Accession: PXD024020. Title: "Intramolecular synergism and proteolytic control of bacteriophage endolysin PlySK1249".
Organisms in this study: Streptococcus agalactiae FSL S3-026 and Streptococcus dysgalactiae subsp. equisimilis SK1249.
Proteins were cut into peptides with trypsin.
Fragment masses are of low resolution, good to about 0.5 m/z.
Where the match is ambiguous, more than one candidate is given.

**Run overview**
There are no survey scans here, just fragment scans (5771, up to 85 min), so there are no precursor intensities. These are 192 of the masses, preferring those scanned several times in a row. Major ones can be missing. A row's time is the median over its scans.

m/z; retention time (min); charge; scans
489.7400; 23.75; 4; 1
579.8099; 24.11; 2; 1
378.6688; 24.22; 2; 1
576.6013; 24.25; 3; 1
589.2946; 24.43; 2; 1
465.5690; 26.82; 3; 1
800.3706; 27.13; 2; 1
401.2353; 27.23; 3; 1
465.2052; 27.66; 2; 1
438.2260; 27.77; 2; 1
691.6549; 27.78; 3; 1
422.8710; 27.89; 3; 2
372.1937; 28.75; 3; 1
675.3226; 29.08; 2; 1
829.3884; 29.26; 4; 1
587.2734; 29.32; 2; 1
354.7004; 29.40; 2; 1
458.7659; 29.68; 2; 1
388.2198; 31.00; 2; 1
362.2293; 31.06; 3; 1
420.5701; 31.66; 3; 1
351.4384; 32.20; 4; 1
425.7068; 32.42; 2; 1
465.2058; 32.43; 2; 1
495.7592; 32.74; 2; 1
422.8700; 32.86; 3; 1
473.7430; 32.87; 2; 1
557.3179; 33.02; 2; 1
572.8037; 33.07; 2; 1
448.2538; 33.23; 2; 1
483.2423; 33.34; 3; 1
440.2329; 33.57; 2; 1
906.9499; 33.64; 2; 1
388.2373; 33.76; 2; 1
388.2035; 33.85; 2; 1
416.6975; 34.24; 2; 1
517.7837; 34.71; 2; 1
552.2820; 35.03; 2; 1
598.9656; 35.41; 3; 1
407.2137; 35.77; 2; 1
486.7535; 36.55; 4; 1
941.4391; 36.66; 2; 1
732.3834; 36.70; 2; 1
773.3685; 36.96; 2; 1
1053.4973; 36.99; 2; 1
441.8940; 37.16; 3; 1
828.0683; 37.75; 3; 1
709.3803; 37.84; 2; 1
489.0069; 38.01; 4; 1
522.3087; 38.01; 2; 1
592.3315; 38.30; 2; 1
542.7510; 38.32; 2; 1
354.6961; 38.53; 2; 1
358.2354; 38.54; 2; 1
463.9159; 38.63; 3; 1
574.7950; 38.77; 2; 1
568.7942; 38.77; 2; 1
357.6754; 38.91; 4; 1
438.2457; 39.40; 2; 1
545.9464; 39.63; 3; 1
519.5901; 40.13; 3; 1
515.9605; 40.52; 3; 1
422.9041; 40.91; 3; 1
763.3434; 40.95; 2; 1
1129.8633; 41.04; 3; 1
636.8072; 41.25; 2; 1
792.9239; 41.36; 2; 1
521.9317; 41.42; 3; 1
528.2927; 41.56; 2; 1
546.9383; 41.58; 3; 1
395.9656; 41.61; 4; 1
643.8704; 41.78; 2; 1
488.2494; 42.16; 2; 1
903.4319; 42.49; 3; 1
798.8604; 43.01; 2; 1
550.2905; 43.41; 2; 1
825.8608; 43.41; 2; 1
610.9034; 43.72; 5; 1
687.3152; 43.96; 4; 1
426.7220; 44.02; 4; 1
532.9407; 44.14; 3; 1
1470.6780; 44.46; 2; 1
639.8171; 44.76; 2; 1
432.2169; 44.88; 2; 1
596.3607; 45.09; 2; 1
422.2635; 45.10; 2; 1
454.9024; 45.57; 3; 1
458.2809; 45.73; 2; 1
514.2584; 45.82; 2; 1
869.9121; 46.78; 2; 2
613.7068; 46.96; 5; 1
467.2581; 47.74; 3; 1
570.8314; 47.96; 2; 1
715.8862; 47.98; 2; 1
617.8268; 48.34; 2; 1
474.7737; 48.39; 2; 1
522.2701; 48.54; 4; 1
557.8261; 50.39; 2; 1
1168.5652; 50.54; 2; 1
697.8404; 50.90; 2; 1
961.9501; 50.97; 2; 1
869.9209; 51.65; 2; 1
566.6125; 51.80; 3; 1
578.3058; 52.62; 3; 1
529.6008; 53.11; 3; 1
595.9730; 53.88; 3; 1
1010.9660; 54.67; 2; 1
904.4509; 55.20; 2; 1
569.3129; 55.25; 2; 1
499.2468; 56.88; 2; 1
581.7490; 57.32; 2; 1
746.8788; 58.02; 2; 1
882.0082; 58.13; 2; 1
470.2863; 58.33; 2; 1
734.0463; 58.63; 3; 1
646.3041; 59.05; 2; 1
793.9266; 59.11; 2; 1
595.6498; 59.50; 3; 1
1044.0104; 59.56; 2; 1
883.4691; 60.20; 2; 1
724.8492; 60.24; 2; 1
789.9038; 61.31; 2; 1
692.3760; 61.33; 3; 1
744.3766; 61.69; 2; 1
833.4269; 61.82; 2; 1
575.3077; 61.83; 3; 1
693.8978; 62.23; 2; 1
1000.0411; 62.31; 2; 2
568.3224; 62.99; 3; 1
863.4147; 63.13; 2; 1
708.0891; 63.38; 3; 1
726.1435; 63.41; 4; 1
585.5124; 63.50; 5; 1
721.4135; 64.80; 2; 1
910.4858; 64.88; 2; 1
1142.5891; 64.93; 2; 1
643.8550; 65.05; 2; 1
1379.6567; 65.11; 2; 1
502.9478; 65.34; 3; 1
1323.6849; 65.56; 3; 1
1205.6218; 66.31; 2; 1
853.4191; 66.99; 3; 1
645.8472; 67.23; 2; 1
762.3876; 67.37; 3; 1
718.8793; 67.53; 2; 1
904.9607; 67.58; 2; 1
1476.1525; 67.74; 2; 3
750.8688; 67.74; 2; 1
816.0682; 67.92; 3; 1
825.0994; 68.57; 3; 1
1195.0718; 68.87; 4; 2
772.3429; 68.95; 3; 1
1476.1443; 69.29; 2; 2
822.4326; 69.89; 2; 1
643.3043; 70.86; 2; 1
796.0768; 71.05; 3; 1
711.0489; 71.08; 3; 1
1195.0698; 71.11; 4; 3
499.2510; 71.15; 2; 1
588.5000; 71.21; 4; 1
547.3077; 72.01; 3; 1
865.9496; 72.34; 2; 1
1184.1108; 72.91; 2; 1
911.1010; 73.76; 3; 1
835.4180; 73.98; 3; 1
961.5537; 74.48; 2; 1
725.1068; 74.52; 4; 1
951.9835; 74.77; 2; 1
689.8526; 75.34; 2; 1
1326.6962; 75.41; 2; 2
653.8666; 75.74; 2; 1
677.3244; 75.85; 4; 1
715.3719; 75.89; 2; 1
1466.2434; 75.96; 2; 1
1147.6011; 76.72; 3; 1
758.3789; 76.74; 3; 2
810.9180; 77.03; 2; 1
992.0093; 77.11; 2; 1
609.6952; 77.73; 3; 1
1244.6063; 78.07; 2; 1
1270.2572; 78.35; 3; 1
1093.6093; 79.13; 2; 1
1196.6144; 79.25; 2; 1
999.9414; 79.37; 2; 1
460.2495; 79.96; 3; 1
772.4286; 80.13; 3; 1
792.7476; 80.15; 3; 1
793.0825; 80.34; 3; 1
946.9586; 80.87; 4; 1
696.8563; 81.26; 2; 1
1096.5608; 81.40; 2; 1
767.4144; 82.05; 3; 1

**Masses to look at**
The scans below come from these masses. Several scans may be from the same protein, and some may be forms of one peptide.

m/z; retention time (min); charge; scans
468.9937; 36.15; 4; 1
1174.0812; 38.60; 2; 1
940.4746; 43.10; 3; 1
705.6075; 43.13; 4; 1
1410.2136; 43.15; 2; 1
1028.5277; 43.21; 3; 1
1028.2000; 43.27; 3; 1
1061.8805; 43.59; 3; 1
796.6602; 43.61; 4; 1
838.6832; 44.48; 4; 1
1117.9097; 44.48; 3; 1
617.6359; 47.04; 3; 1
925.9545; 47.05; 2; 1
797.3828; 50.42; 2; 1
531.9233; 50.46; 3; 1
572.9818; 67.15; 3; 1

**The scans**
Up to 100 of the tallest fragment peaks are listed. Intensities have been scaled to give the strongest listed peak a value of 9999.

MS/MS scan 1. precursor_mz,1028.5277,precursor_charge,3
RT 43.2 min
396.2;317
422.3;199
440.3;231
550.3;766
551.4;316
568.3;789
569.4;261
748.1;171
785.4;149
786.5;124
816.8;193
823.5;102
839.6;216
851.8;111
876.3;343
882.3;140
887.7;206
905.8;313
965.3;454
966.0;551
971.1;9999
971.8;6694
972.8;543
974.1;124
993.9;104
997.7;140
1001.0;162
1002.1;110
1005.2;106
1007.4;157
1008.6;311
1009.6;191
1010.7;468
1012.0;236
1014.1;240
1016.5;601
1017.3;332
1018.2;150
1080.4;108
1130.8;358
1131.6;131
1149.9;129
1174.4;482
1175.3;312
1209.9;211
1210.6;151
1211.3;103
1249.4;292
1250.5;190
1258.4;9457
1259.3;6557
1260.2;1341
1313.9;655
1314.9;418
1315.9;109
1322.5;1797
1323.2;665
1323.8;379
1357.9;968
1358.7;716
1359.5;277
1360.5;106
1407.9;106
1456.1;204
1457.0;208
Fragment assignments: 1322.5 = y26(2+), 1357.9 = y27(2+) +A, 1456.1 = y29(2+) +PV, 971.1 = y29(3+), 440.3 = b5, 568.3 = b6 +Q, 550.3 = b6-18, 1258.4 = y25(2+) or b26-18(2+), 569.4 = b6+i
Rank 1: ATPVAQPASTTNAVAAHPEDAGLQPHVAAYK 99%

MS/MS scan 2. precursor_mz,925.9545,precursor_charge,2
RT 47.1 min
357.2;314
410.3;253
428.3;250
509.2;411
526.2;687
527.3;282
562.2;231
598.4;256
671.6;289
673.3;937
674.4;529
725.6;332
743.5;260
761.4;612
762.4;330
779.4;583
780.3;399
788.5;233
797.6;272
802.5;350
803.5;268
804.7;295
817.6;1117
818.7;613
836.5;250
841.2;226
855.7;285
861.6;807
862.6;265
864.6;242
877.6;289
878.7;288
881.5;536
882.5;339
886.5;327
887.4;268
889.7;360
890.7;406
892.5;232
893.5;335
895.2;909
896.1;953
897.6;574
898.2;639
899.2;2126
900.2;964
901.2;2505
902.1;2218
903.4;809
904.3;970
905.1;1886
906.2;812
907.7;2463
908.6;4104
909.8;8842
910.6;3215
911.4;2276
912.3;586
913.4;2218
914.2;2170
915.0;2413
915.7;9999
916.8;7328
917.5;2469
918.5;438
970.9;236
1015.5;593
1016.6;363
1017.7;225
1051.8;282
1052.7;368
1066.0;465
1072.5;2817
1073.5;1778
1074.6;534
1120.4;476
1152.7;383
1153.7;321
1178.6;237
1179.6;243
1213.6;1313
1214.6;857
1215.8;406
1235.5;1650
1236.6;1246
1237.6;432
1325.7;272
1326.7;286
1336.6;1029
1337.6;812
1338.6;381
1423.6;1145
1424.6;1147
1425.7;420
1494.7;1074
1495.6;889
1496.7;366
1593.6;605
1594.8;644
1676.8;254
Fragment assignments: 526.2 = y4, 673.3 = y5 +F, 1015.5 = y8 +VNE, 1072.5 = y9 +G, 1235.5 = y10 +Y, 1336.6 = y11 +T, 1423.6 = y12 +S, 1494.7 = y13 +A, 1593.6 = y14 +V, 861.6 = y15(2+) +K, 357.2 = b3 +EKV, 428.3 = b4 +A, 779.4 = b7 +STY, 836.5 = b8 +G, 1178.6 = b11 +VNE, 1325.7 = b12 +F, 1676.8 = b15 +STY, 509.2 = y4-17, 598.4 = b6-18, 761.4 = b7-18, 527.3 = y4+i, 674.4 = y5+i, 1016.6 = y8+i, 1073.5 = y9+i, 1236.6 = y10+i, 1337.6 = y11+i, 1424.6 = y12+i, 1495.6 = y13+i, 1594.8 = y14+i
Rank 1: EKVASTYGVNEFSTYR 99%

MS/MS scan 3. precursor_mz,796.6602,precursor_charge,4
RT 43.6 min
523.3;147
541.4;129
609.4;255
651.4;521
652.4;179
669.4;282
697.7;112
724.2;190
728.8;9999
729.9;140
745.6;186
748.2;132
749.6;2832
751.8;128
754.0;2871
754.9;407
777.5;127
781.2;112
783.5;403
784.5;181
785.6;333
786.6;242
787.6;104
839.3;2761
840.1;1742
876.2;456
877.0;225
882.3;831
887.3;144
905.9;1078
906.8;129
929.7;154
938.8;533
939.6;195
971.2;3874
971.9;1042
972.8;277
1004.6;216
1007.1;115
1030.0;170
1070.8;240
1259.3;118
Fragment assignments: 785.6 = y7, 754.0 = y22(3+), 839.3 = y25(3+) +PAS, 882.3 = y26(3+) +Q, 938.8 = y28(3+) +VA, 971.2 = y29(3+) +P, 1004.6 = y30(3+) +T, 669.4 = b7, 651.4 = b7-18, 749.6 = b8-17, 652.4 = b7-18+i
Rank 1: TATPVAQPASTTNAVAAHPENAGLQPHVAAYK 90%

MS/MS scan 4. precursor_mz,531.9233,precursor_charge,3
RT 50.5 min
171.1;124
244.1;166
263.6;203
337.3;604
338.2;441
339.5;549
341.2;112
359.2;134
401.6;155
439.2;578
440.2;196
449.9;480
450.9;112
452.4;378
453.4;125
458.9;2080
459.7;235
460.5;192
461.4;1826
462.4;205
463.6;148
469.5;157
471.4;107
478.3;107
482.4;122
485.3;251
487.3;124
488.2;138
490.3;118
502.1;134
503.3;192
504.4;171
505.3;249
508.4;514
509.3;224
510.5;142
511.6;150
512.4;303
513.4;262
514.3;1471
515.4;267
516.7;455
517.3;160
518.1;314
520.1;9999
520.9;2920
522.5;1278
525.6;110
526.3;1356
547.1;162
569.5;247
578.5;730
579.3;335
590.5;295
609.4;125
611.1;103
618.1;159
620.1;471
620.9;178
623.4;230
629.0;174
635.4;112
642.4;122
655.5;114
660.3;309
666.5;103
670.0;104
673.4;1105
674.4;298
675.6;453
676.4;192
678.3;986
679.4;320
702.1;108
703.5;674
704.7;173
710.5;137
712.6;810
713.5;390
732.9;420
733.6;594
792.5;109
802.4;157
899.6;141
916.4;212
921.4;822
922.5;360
Compared with scan 2, this peptide measures about 257.15 Da lighter. Recurring here: that scan's y4 and y5. Moved by the same mass: scan 2's b11 to 921.4 (b9 here).
Fragment assignments: 439.2 = y3 +TYR, 526.3 = y4 +S, 673.4 = y5 +F, 337.3 = y5(2+), 916.4 = y7 +NE, 458.9 = y7(2+), 712.6 = y12(2+), 678.3 = b7, 921.4 = b9 +NE, 461.4 = b9(2+), 578.5 = b11(2+) +FS, 440.2 = y3+i, 674.4 = y5+i, 679.4 = b7+i, 922.5 = b9+i
Rank 1: VASTYGVNEFSTYR 99%

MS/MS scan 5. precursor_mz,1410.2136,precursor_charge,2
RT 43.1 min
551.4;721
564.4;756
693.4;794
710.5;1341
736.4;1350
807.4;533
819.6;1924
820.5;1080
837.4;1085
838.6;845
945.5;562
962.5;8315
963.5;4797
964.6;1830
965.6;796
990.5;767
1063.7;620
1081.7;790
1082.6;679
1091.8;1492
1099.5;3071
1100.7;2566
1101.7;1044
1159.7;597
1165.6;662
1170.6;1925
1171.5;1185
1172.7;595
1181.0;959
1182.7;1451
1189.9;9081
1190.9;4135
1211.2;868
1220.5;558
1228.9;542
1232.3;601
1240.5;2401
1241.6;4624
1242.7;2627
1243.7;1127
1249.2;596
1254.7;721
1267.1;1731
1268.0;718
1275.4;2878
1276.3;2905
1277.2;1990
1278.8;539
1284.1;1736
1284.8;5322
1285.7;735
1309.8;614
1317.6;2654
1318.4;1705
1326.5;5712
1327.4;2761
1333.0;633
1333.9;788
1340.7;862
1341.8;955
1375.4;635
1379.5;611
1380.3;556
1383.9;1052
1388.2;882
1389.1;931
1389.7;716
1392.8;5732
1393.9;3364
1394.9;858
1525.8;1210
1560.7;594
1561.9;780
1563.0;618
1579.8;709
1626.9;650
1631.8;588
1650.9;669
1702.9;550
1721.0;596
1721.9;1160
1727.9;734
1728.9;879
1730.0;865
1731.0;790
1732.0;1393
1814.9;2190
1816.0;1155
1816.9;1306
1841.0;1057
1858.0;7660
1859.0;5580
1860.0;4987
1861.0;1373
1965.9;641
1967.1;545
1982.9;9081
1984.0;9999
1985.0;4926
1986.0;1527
Fragment assignments: 551.4 = y5, 736.4 = y7 +NA, 962.5 = y9 +PE, 1099.5 = y10 +H, 1170.6 = y11 +A, 1241.6 = y12 +A, 1340.7 = y13 +V, 1525.8 = y15 +NA, 1626.9 = y16 +T, 1727.9 = y17 +T, 1814.9 = y18 +S, 1982.9 = y20 +PA, 1091.8 = y22(2+) +AQ, 1189.9 = y24(2+) +PV, 1240.5 = y25(2+) +T, 1326.5 = y27(2+) +TA, 837.4 = b9, 1721.0 = b19, 1858.0 = b20 +H, 1284.1 = b27(2+), 945.5 = y9-17, 1965.9 = y20-17, 819.6 = b9-18, 1561.9 = b17-17, 1631.8 = b18-18, 1702.9 = b19-18, 1841.0 = b20-17, 1165.6 = a13, 963.5 = y9+i, 1100.7 = y10+i, 1171.5 = y11+i, 1242.7 = y12+i, 1563.0 = b17-17+i, 1728.9 = y17+i, 1816.0 = y18+i, 1859.0 = b20+i, 1984.0 = y20+i
Rank 1: APTATPVAQPASTTNAVAAHPENAGLQPH 99%

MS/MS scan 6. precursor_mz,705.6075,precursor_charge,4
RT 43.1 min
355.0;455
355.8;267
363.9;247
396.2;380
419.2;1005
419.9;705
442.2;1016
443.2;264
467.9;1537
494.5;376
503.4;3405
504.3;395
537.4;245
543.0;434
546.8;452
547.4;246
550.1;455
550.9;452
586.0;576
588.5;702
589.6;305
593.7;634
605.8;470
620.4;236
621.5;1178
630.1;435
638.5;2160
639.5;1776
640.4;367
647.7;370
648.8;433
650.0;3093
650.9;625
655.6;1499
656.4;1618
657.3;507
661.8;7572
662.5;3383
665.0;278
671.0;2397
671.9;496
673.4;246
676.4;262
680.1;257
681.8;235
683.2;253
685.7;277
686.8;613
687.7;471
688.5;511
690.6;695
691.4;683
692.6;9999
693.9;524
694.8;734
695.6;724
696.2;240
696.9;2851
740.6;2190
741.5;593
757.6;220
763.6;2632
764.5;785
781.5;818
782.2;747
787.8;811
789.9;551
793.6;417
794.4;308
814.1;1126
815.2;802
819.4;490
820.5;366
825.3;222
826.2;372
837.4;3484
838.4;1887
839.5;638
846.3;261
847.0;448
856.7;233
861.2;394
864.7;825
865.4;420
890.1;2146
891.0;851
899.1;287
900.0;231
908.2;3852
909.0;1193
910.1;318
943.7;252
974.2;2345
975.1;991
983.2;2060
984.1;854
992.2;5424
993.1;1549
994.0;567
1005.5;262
Fragment assignments: 865.4 = y8, 621.5 = y12(2+), 671.0 = y13(2+) +V, 763.6 = y15(2+) +NA, 814.1 = y16(2+) +T, 864.7 = y17(2+) +T, 908.2 = y18(2+) +S, 992.2 = y20(2+) +PA, 661.8 = y20(3+), 442.2 = b5, 638.5 = b7 +PV, 837.4 = b9 +AQ, 1005.5 = b11 +PA, 740.6 = b16(2+), 983.2 = y20-18(2+), 503.4 = b11(2+) or y15-18(3+), 443.2 = b5+i, 838.4 = b9+i
Rank 1: APTATPVAQPASTTNAVAAHPENAGLQPH 99%

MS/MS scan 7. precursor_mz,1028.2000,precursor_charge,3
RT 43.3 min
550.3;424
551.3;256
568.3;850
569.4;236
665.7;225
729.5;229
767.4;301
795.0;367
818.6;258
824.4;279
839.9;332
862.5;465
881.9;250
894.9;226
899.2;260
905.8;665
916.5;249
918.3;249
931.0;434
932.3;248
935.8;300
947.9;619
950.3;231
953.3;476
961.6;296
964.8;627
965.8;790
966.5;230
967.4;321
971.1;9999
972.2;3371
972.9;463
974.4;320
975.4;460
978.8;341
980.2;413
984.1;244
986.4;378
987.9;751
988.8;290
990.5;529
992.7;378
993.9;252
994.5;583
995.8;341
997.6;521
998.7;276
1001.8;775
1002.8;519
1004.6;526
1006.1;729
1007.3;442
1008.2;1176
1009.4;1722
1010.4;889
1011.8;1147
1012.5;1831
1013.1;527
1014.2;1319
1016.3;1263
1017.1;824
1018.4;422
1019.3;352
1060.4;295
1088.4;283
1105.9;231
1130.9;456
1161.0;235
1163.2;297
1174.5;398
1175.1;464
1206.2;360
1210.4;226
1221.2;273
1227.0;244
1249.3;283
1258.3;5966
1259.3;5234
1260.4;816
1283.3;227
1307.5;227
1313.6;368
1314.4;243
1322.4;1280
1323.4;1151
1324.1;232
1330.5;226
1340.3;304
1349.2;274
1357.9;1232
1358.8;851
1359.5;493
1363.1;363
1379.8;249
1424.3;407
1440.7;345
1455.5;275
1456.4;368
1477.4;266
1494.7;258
Fragment assignments: 1494.7 = y14, 1258.3 = y25(2+), 1322.4 = y26(2+) +Q, 1357.9 = y27(2+) +A, 971.1 = y29(3+) +PV, 568.3 = b6, 1009.4 = y9-17, 569.4 = b6+i, 1010.4 = y9-17+i
Rank 1: ATPVAQPASTTNAVAAHPENAGLQPHVAAYK 70%

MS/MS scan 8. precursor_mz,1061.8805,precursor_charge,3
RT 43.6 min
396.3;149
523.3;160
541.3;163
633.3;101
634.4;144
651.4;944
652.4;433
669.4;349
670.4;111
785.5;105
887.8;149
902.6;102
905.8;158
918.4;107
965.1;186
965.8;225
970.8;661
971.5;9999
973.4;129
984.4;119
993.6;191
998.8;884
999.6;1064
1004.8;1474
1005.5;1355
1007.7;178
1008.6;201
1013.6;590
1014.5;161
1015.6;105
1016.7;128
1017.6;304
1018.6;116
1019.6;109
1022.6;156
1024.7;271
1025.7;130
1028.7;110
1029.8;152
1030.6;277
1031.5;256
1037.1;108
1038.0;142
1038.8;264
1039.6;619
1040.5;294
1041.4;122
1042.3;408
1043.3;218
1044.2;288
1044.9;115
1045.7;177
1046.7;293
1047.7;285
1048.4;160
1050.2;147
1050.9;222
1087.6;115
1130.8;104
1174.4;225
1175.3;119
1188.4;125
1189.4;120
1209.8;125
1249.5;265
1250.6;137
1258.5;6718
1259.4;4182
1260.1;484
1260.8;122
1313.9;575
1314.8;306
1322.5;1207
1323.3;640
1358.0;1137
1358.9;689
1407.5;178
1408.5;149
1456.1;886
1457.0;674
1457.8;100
Fragment assignments: 1174.4 = y23(2+), 1258.5 = y25(2+) +PA, 1322.5 = y26(2+) +Q, 1456.1 = y29(2+) +PVA, 1004.8 = y30(3+) +T, 669.4 = b7, 1050.9 = b22(2+), 998.8 = y30-18(3+), 651.4 = b7-18, 1358.0 = y27(2+) or b28-18(2+)
Rank 1: TATPVAQPASTTNAVAAHPENAGLQPHVAAYK 90%

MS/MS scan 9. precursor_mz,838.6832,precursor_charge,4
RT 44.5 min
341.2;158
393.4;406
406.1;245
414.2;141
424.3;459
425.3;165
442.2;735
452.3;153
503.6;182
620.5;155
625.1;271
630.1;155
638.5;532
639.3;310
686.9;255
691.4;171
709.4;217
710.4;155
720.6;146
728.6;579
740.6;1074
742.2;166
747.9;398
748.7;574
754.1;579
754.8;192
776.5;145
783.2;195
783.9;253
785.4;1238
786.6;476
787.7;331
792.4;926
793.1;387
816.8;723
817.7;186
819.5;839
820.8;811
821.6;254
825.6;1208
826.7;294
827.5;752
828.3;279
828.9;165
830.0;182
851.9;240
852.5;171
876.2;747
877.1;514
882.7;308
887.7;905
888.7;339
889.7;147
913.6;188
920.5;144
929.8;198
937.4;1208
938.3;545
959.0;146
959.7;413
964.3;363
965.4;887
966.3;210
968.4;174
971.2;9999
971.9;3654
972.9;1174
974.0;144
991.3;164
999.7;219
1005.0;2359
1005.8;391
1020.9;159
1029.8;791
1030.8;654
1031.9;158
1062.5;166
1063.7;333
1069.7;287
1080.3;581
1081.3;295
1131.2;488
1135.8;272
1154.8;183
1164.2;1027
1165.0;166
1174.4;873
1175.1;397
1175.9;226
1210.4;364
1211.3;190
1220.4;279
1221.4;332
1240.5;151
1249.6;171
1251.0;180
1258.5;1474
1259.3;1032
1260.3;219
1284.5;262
Against scan 8, this peptide measures about 168.08 Da heavier. Shared peaks include scan 8's y23(2+), y25(2+) and y30(3+).
Fragment assignments: 785.4 = y7, 887.7 = y17(2+), 937.4 = y18(2+) +V, 1174.4 = y23(2+), 1258.5 = y25(2+) +PA, 971.2 = y29(3+), 1005.0 = y30(3+) +T, 442.2 = b5, 638.5 = b7 +PV, 709.4 = b8 +A, 740.6 = b16(2+), 825.6 = b18(2+) +VA, 1220.4 = b26(2+), 424.3 = b5-18, 819.5 = b9-18, 425.3 = b5-18+i
Rank 1: APTATPVAQPASTTNAVAAHPENAGLQPHVAAYK 99%

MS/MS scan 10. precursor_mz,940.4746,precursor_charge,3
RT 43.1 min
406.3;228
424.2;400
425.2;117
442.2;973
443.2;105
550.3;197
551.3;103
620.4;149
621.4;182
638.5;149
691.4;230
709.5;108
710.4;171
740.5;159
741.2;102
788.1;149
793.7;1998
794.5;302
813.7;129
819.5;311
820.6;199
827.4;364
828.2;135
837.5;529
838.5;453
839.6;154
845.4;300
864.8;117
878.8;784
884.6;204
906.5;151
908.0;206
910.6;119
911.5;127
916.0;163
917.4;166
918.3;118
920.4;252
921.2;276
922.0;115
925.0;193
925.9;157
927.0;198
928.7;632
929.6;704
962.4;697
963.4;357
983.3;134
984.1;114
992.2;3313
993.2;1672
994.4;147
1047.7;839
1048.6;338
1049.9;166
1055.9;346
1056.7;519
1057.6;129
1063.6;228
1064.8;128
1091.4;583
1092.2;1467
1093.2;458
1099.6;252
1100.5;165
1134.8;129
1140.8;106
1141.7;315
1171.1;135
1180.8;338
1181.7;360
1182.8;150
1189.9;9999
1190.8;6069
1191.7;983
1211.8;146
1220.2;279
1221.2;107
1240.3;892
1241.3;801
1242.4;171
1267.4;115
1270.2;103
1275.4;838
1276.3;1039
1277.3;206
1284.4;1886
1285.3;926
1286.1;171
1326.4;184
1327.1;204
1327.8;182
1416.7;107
The same neutral mass as scan 6, at another charge and at about the same time. The peaks in common include scan 6's b5, b9, y18(2+) and y20(2+).
Fragment assignments: 962.4 = y9, 908.0 = y18(2+), 992.2 = y20(2+) +PA, 1055.9 = y21(2+) +Q, 1189.9 = y24(2+) +PVA, 793.7 = y24(3+), 1240.3 = y25(2+) +T, 884.6 = y27(3+) +TA, 442.2 = b5, 837.5 = b9, 929.6 = b20(2+), 1220.2 = b26(2+), 1284.4 = b27(2+) +Q, 424.2 = b5-18, 691.4 = b8-18, 819.5 = b9-18, 1275.4 = y26(2+) or b27-18(2+), 425.2 = b5-18+i, 443.2 = b5+i, 820.6 = b9-18+i, 963.4 = y9+i
Rank 1: APTATPVAQPASTTNAVAAHPENAGLQPH 99%

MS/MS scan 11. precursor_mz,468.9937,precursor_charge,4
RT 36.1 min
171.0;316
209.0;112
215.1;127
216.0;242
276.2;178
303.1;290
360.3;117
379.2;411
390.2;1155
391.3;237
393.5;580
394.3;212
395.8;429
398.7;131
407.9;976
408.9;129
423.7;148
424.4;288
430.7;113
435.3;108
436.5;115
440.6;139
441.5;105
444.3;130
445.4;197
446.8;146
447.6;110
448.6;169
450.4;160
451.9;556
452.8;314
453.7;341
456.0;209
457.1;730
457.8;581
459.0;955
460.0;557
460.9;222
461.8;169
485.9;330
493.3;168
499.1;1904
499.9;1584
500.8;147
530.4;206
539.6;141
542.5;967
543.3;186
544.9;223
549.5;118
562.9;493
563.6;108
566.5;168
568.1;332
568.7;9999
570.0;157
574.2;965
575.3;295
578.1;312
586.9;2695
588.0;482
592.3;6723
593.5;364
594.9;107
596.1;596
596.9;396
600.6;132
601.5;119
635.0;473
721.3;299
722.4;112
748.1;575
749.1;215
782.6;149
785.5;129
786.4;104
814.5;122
Fragment assignments: 542.5 = y10(2+), 578.1 = y11(2+) +A, 635.0 = y12(2+) +N, 748.1 = y14(2+) +PE, 499.1 = y14(3+), 568.7 = y16(3+) +AH, 592.3 = y17(3+) +A, 171.0 = b2 +VA, 379.2 = b4 +AH, 424.4 = b9(2+)
Rank 1: VAAHPENAGLQPHVAAYK 90%

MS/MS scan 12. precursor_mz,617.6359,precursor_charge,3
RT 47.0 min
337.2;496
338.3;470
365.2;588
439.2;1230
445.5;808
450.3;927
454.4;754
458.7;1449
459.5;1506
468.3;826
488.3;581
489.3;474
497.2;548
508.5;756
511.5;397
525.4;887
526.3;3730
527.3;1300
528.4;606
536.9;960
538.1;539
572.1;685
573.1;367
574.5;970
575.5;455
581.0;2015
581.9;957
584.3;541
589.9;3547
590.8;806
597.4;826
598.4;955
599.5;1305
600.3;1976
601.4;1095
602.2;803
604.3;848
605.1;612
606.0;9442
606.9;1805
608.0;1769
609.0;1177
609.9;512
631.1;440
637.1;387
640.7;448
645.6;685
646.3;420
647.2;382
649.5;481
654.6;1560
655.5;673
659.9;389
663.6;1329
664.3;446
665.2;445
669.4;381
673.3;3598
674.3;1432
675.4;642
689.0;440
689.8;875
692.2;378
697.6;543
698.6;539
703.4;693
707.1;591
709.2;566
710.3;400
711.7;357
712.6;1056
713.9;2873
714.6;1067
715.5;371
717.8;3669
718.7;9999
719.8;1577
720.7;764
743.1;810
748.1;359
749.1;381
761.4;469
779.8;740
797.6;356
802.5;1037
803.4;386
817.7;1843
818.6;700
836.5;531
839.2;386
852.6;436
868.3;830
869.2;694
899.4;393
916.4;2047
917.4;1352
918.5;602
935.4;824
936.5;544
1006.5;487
Same neutral mass as scan 2, in a different charge state and at about the same time. The peaks in common include that scan's b8, y4 and y5.
Fragment assignments: 439.2 = y3 +TYR, 526.3 = y4 +S, 673.3 = y5 +F, 802.5 = y6 +E, 916.4 = y7 +N, 536.9 = y9(2+) +GV, 712.6 = y12(2+) +STY, 836.5 = b8, 935.4 = b9 +V, 468.3 = b9(2+), 525.4 = b10(2+) +N, 589.9 = b11(2+) +E, 663.6 = b12(2+) +F, 598.4 = b6-18, 581.0 = b11-18(2+), 527.3 = y4+i, 674.3 = y5+i, 803.4 = y6+i, 917.4 = y7+i, 936.5 = b9+i
Rank 1: EKVASTYGVNEFSTYR 99%

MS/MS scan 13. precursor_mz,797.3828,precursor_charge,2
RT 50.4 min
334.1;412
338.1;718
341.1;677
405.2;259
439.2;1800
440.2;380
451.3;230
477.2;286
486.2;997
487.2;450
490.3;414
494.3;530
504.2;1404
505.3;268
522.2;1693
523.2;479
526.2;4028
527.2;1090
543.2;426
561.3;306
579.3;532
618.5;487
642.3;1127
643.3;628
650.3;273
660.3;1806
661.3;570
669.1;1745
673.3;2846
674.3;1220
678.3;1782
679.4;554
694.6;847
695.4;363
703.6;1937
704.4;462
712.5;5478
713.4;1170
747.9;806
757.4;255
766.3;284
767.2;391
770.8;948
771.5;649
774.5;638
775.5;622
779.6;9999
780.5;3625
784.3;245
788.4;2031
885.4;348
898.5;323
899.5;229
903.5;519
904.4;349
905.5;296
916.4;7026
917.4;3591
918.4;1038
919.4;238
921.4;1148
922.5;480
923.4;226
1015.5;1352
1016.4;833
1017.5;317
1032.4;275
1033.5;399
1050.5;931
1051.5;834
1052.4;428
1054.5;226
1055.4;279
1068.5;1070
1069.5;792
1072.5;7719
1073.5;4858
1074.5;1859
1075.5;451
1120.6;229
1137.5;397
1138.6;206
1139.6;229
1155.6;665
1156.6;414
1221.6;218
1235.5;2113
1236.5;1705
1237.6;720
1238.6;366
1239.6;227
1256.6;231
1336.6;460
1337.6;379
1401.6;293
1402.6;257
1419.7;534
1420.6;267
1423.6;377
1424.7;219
The same neutral mass as scan 4, in a different charge state and at about the same time. Shared peaks include that scan's b7, b9, y3, y4, y5, y7 and y12(2+).
Fragment assignments: 338.1 = y2 +YR, 439.2 = y3 +T, 526.2 = y4 +S, 673.3 = y5 +F, 916.4 = y7 +NE, 1015.5 = y8 +V, 1072.5 = y9 +G, 1235.5 = y10 +Y, 1336.6 = y11 +T, 669.1 = y11(2+), 1423.6 = y12 +S, 712.5 = y12(2+), 747.9 = y13(2+) +A, 522.2 = b5, 579.3 = b6 +G, 678.3 = b7 +V, 921.4 = b9 +NE, 1068.5 = b10 +F, 1155.6 = b11 +S, 1256.6 = b12 +T, 1419.7 = b13 +Y, 784.3 = y6-18, 898.5 = y7-18, 1054.5 = y9-18, 1055.4 = y9-17, 341.1 = b4-18, 504.2 = b5-18, 561.3 = b6-18, 660.3 = b7-18, 1050.5 = b10-18, 1137.5 = b11-18, 1401.6 = b13-18, 650.3 = a7, 788.4 = precursor-18(2+), 440.2 = y3+i, 505.3 = b5-18+i, 523.2 = b5+i, 527.2 = y4+i, 661.3 = b7-18+i, 674.3 = y5+i, 679.4 = b7+i, 899.5 = y7-18+i, 917.4 = y7+i, 922.5 = b9+i, 1016.4 = y8+i, 1069.5 = b10+i, 1073.5 = y9+i, 1156.6 = b11+i, 1236.5 = y10+i, 1337.6 = y11+i, 1420.6 = b13+i, 1424.7 = y12+i
Rank 1: VASTYGVNEFSTYR 99%

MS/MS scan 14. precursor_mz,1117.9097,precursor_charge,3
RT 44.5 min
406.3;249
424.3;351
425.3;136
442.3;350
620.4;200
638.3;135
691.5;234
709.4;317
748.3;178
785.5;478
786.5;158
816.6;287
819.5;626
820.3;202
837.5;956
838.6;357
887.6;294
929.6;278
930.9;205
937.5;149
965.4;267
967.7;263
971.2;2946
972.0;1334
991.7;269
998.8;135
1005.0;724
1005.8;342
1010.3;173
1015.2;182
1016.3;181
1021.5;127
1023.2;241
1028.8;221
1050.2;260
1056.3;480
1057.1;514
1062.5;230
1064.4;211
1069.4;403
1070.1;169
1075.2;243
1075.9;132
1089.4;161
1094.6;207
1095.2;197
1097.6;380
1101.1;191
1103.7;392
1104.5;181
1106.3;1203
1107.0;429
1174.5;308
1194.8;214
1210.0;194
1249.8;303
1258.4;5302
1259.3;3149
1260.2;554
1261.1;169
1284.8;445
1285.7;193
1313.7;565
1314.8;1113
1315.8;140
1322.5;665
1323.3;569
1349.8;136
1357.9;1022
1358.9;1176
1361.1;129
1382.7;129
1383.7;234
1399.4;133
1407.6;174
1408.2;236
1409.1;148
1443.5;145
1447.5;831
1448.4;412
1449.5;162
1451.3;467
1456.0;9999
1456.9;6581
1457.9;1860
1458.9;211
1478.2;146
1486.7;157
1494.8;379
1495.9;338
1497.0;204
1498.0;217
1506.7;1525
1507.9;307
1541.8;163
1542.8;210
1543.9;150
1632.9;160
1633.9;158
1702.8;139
Same neutral mass as scan 9, at another charge and at about the same time. Recurring here: that scan's b5, b8, y7, y17(2+), y25(2+) and y29(3+).
Fragment assignments: 785.5 = y7, 1494.8 = y14, 887.6 = y17(2+) +AAH, 1258.4 = y25(2+), 1357.9 = y27(2+) +AQ, 1456.0 = y29(2+) +PV, 971.2 = y29(3+), 1506.7 = y30(2+) +T, 442.3 = b5, 709.4 = b8 +PVA, 837.5 = b9 +Q, 929.6 = b20(2+), 424.3 = b5-18, 819.5 = b9-18, 425.3 = b5-18+i, 786.5 = y7+i, 838.6 = b9+i, 1495.9 = y14+i
Rank 1: APTATPVAQPASTTNAVAAHPENAGLQPHVAAYK 99%

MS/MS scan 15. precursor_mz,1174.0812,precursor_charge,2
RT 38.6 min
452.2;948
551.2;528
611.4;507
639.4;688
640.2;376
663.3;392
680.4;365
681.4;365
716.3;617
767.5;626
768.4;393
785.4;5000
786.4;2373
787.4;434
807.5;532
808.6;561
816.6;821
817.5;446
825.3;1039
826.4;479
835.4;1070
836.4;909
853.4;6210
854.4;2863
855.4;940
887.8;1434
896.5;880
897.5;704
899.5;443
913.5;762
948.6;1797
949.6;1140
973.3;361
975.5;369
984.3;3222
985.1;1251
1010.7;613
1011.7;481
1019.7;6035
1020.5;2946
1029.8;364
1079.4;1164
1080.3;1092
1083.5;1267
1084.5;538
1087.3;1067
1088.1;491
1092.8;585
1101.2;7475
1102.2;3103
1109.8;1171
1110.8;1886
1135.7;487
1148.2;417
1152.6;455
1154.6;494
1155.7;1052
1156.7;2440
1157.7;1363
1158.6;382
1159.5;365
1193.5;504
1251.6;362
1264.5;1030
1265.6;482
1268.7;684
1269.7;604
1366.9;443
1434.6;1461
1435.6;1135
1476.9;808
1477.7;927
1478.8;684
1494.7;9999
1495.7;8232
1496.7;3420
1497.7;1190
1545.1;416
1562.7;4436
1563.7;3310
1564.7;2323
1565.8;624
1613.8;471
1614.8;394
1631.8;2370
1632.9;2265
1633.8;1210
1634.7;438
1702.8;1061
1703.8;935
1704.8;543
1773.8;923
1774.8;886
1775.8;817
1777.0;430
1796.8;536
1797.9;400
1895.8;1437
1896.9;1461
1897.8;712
Fragment assignments: 452.2 = y4, 551.2 = y5 +V, 785.4 = y7 +PH, 913.5 = y8 +Q, 1083.5 = y10 +GL, 1154.6 = y11 +A, 1268.7 = y12 +N, 1494.7 = y14 +PE, 1631.8 = y15 +H, 816.6 = y15(2+), 1702.8 = y16 +A, 1773.8 = y17 +A, 716.3 = b8, 853.4 = b9 +H, 1079.4 = b11 +PE, 1193.5 = b12 +N, 1264.5 = b13 +A, 1434.6 = b15 +GL, 1562.7 = b16 +Q, 1796.8 = b18 +PH, 1895.8 = b19 +V, 948.6 = b19(2+), 984.3 = b20(2+) +A, 1019.7 = b21(2+) +A, 1101.2 = b22(2+) +Y, 896.5 = y8-17, 1251.6 = y12-17, 1477.7 = y14-17, 1613.8 = y15-18, 835.4 = b9-18, 825.3 = a9, 786.4 = y7+i, 854.4 = b9+i, 1084.5 = y10+i, 1265.6 = b13+i, 1269.7 = y12+i, 1435.6 = b15+i, 1478.8 = y14-17+i, 1495.7 = y14+i, 1563.7 = b16+i, 1632.9 = y15+i, 1703.8 = y16+i, 1774.8 = y17+i, 1797.9 = b18+i, 1896.9 = b19+i
Rank 1: STTNAVAAHPENAGLQPHVAAYK 90%

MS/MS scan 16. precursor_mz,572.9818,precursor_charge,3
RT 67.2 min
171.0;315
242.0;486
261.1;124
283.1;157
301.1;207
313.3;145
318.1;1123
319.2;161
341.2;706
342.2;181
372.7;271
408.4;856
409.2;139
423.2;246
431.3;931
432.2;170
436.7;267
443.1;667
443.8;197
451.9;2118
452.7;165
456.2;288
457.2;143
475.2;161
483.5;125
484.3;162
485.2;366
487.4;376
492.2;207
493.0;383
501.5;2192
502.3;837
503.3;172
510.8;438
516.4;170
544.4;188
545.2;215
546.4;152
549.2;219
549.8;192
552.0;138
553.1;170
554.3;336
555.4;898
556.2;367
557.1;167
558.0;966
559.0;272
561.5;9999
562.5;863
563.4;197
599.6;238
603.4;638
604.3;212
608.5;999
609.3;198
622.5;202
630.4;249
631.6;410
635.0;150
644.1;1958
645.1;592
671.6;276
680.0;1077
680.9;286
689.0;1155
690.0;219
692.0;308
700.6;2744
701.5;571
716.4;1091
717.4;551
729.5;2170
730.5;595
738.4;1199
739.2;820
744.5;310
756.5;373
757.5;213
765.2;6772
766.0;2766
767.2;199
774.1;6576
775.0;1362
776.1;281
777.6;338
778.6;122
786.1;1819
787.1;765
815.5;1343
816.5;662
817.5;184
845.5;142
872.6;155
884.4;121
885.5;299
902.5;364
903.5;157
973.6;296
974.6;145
Fragment assignments: 318.1 = y3 +GNK, 431.3 = y4 +L, 502.3 = y5 +A, 630.4 = y6 +Q, 744.5 = y7 +N, 372.7 = y7(2+), 423.2 = y8(2+) +T, 902.5 = y9 +G, 451.9 = y9(2+), 501.5 = y10(2+) +V, 558.0 = y11(2+) +I, 689.0 = y13(2+) +DF, 738.4 = y14(2+) +V, 774.1 = y15(2+) +A, 171.0 = b2 +GL, 341.2 = b4 +AV, 456.2 = b5 +D, 603.4 = b6 +F, 716.4 = b7 +I, 815.5 = b8 +V, 408.4 = b8(2+), 436.7 = b9(2+) +G, 973.6 = b10 +T, 608.5 = b12(2+) +NQ, 644.1 = b13(2+) +A, 700.6 = b14(2+) +L, 786.1 = b16(2+) +GN, 485.2 = y5-17, 680.0 = y13-18(2+), 765.2 = y15-18(2+), 432.2 = y4+i, 503.3 = y5+i, 604.3 = b6+i, 717.4 = b7+i, 816.5 = b8+i, 903.5 = y9+i, 974.6 = b10+i
Rank 1: GLAVDFIVGTNQALGNK 99%

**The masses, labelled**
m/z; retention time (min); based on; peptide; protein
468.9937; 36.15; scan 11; VAAHPENAGLQPHVAAYK; LysM domain-containing protein (Q8E7W4)
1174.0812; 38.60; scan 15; STTNAVAAHPENAGLQPHVAAYK; LysM domain-containing protein (Q8E7W4)
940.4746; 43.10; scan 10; APTATPVAQPASTTNAVAAHPENAGLQPH; LysM domain-containing protein (Q8E7W4)
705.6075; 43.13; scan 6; APTATPVAQPASTTNAVAAHPENAGLQPH; LysM domain-containing protein (Q8E7W4)
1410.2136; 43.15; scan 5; APTATPVAQPASTTNAVAAHPENAGLQPH; LysM domain-containing protein (Q8E7W4)
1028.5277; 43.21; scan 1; ATPVAQPASTTNAVAAHPEDAGLQPHVAAYK; LysM domain-containing protein (Q8E7W4) (or a close relative)
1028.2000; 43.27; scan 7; ATPVAQPASTTNAVAAHPENAGLQPHVAAYK (uncertain); LysM domain-containing protein (Q8E7W4), if the peptide is right
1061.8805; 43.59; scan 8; TATPVAQPASTTNAVAAHPENAGLQPHVAAYK; LysM domain-containing protein (Q8E7W4)
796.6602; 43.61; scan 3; TATPVAQPASTTNAVAAHPENAGLQPHVAAYK; LysM domain-containing protein (Q8E7W4)
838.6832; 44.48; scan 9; APTATPVAQPASTTNAVAAHPENAGLQPHVAAYK; LysM domain-containing protein (Q8E7W4)
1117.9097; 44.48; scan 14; APTATPVAQPASTTNAVAAHPENAGLQPHVAAYK; LysM domain-containing protein (Q8E7W4)
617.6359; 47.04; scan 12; EKVASTYGVNEFSTYR; LysM domain-containing protein (Q8E7W4)
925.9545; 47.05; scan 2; EKVASTYGVNEFSTYR; LysM domain-containing protein (Q8E7W4)
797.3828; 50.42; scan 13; VASTYGVNEFSTYR; LysM domain-containing protein (Q8E7W4)
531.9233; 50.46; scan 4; VASTYGVNEFSTYR; LysM domain-containing protein (Q8E7W4)
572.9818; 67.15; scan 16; GLAVDFIVGTNQALGNK; LysM domain-containing protein (Q8E7W4)

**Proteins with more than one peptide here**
- Scans 1, 2, 3, 4, 5, 6, 8, 9, 10, 11, 12, 13, 14, 15 and 16: 9 peptides of LysM domain-containing protein (gbs0031, Q8E7W4). These scans cover residues 299-348 and 358-374 of its 434 residues. 1 of the peptides could also come from a close relative. Scan 7 may belong here too.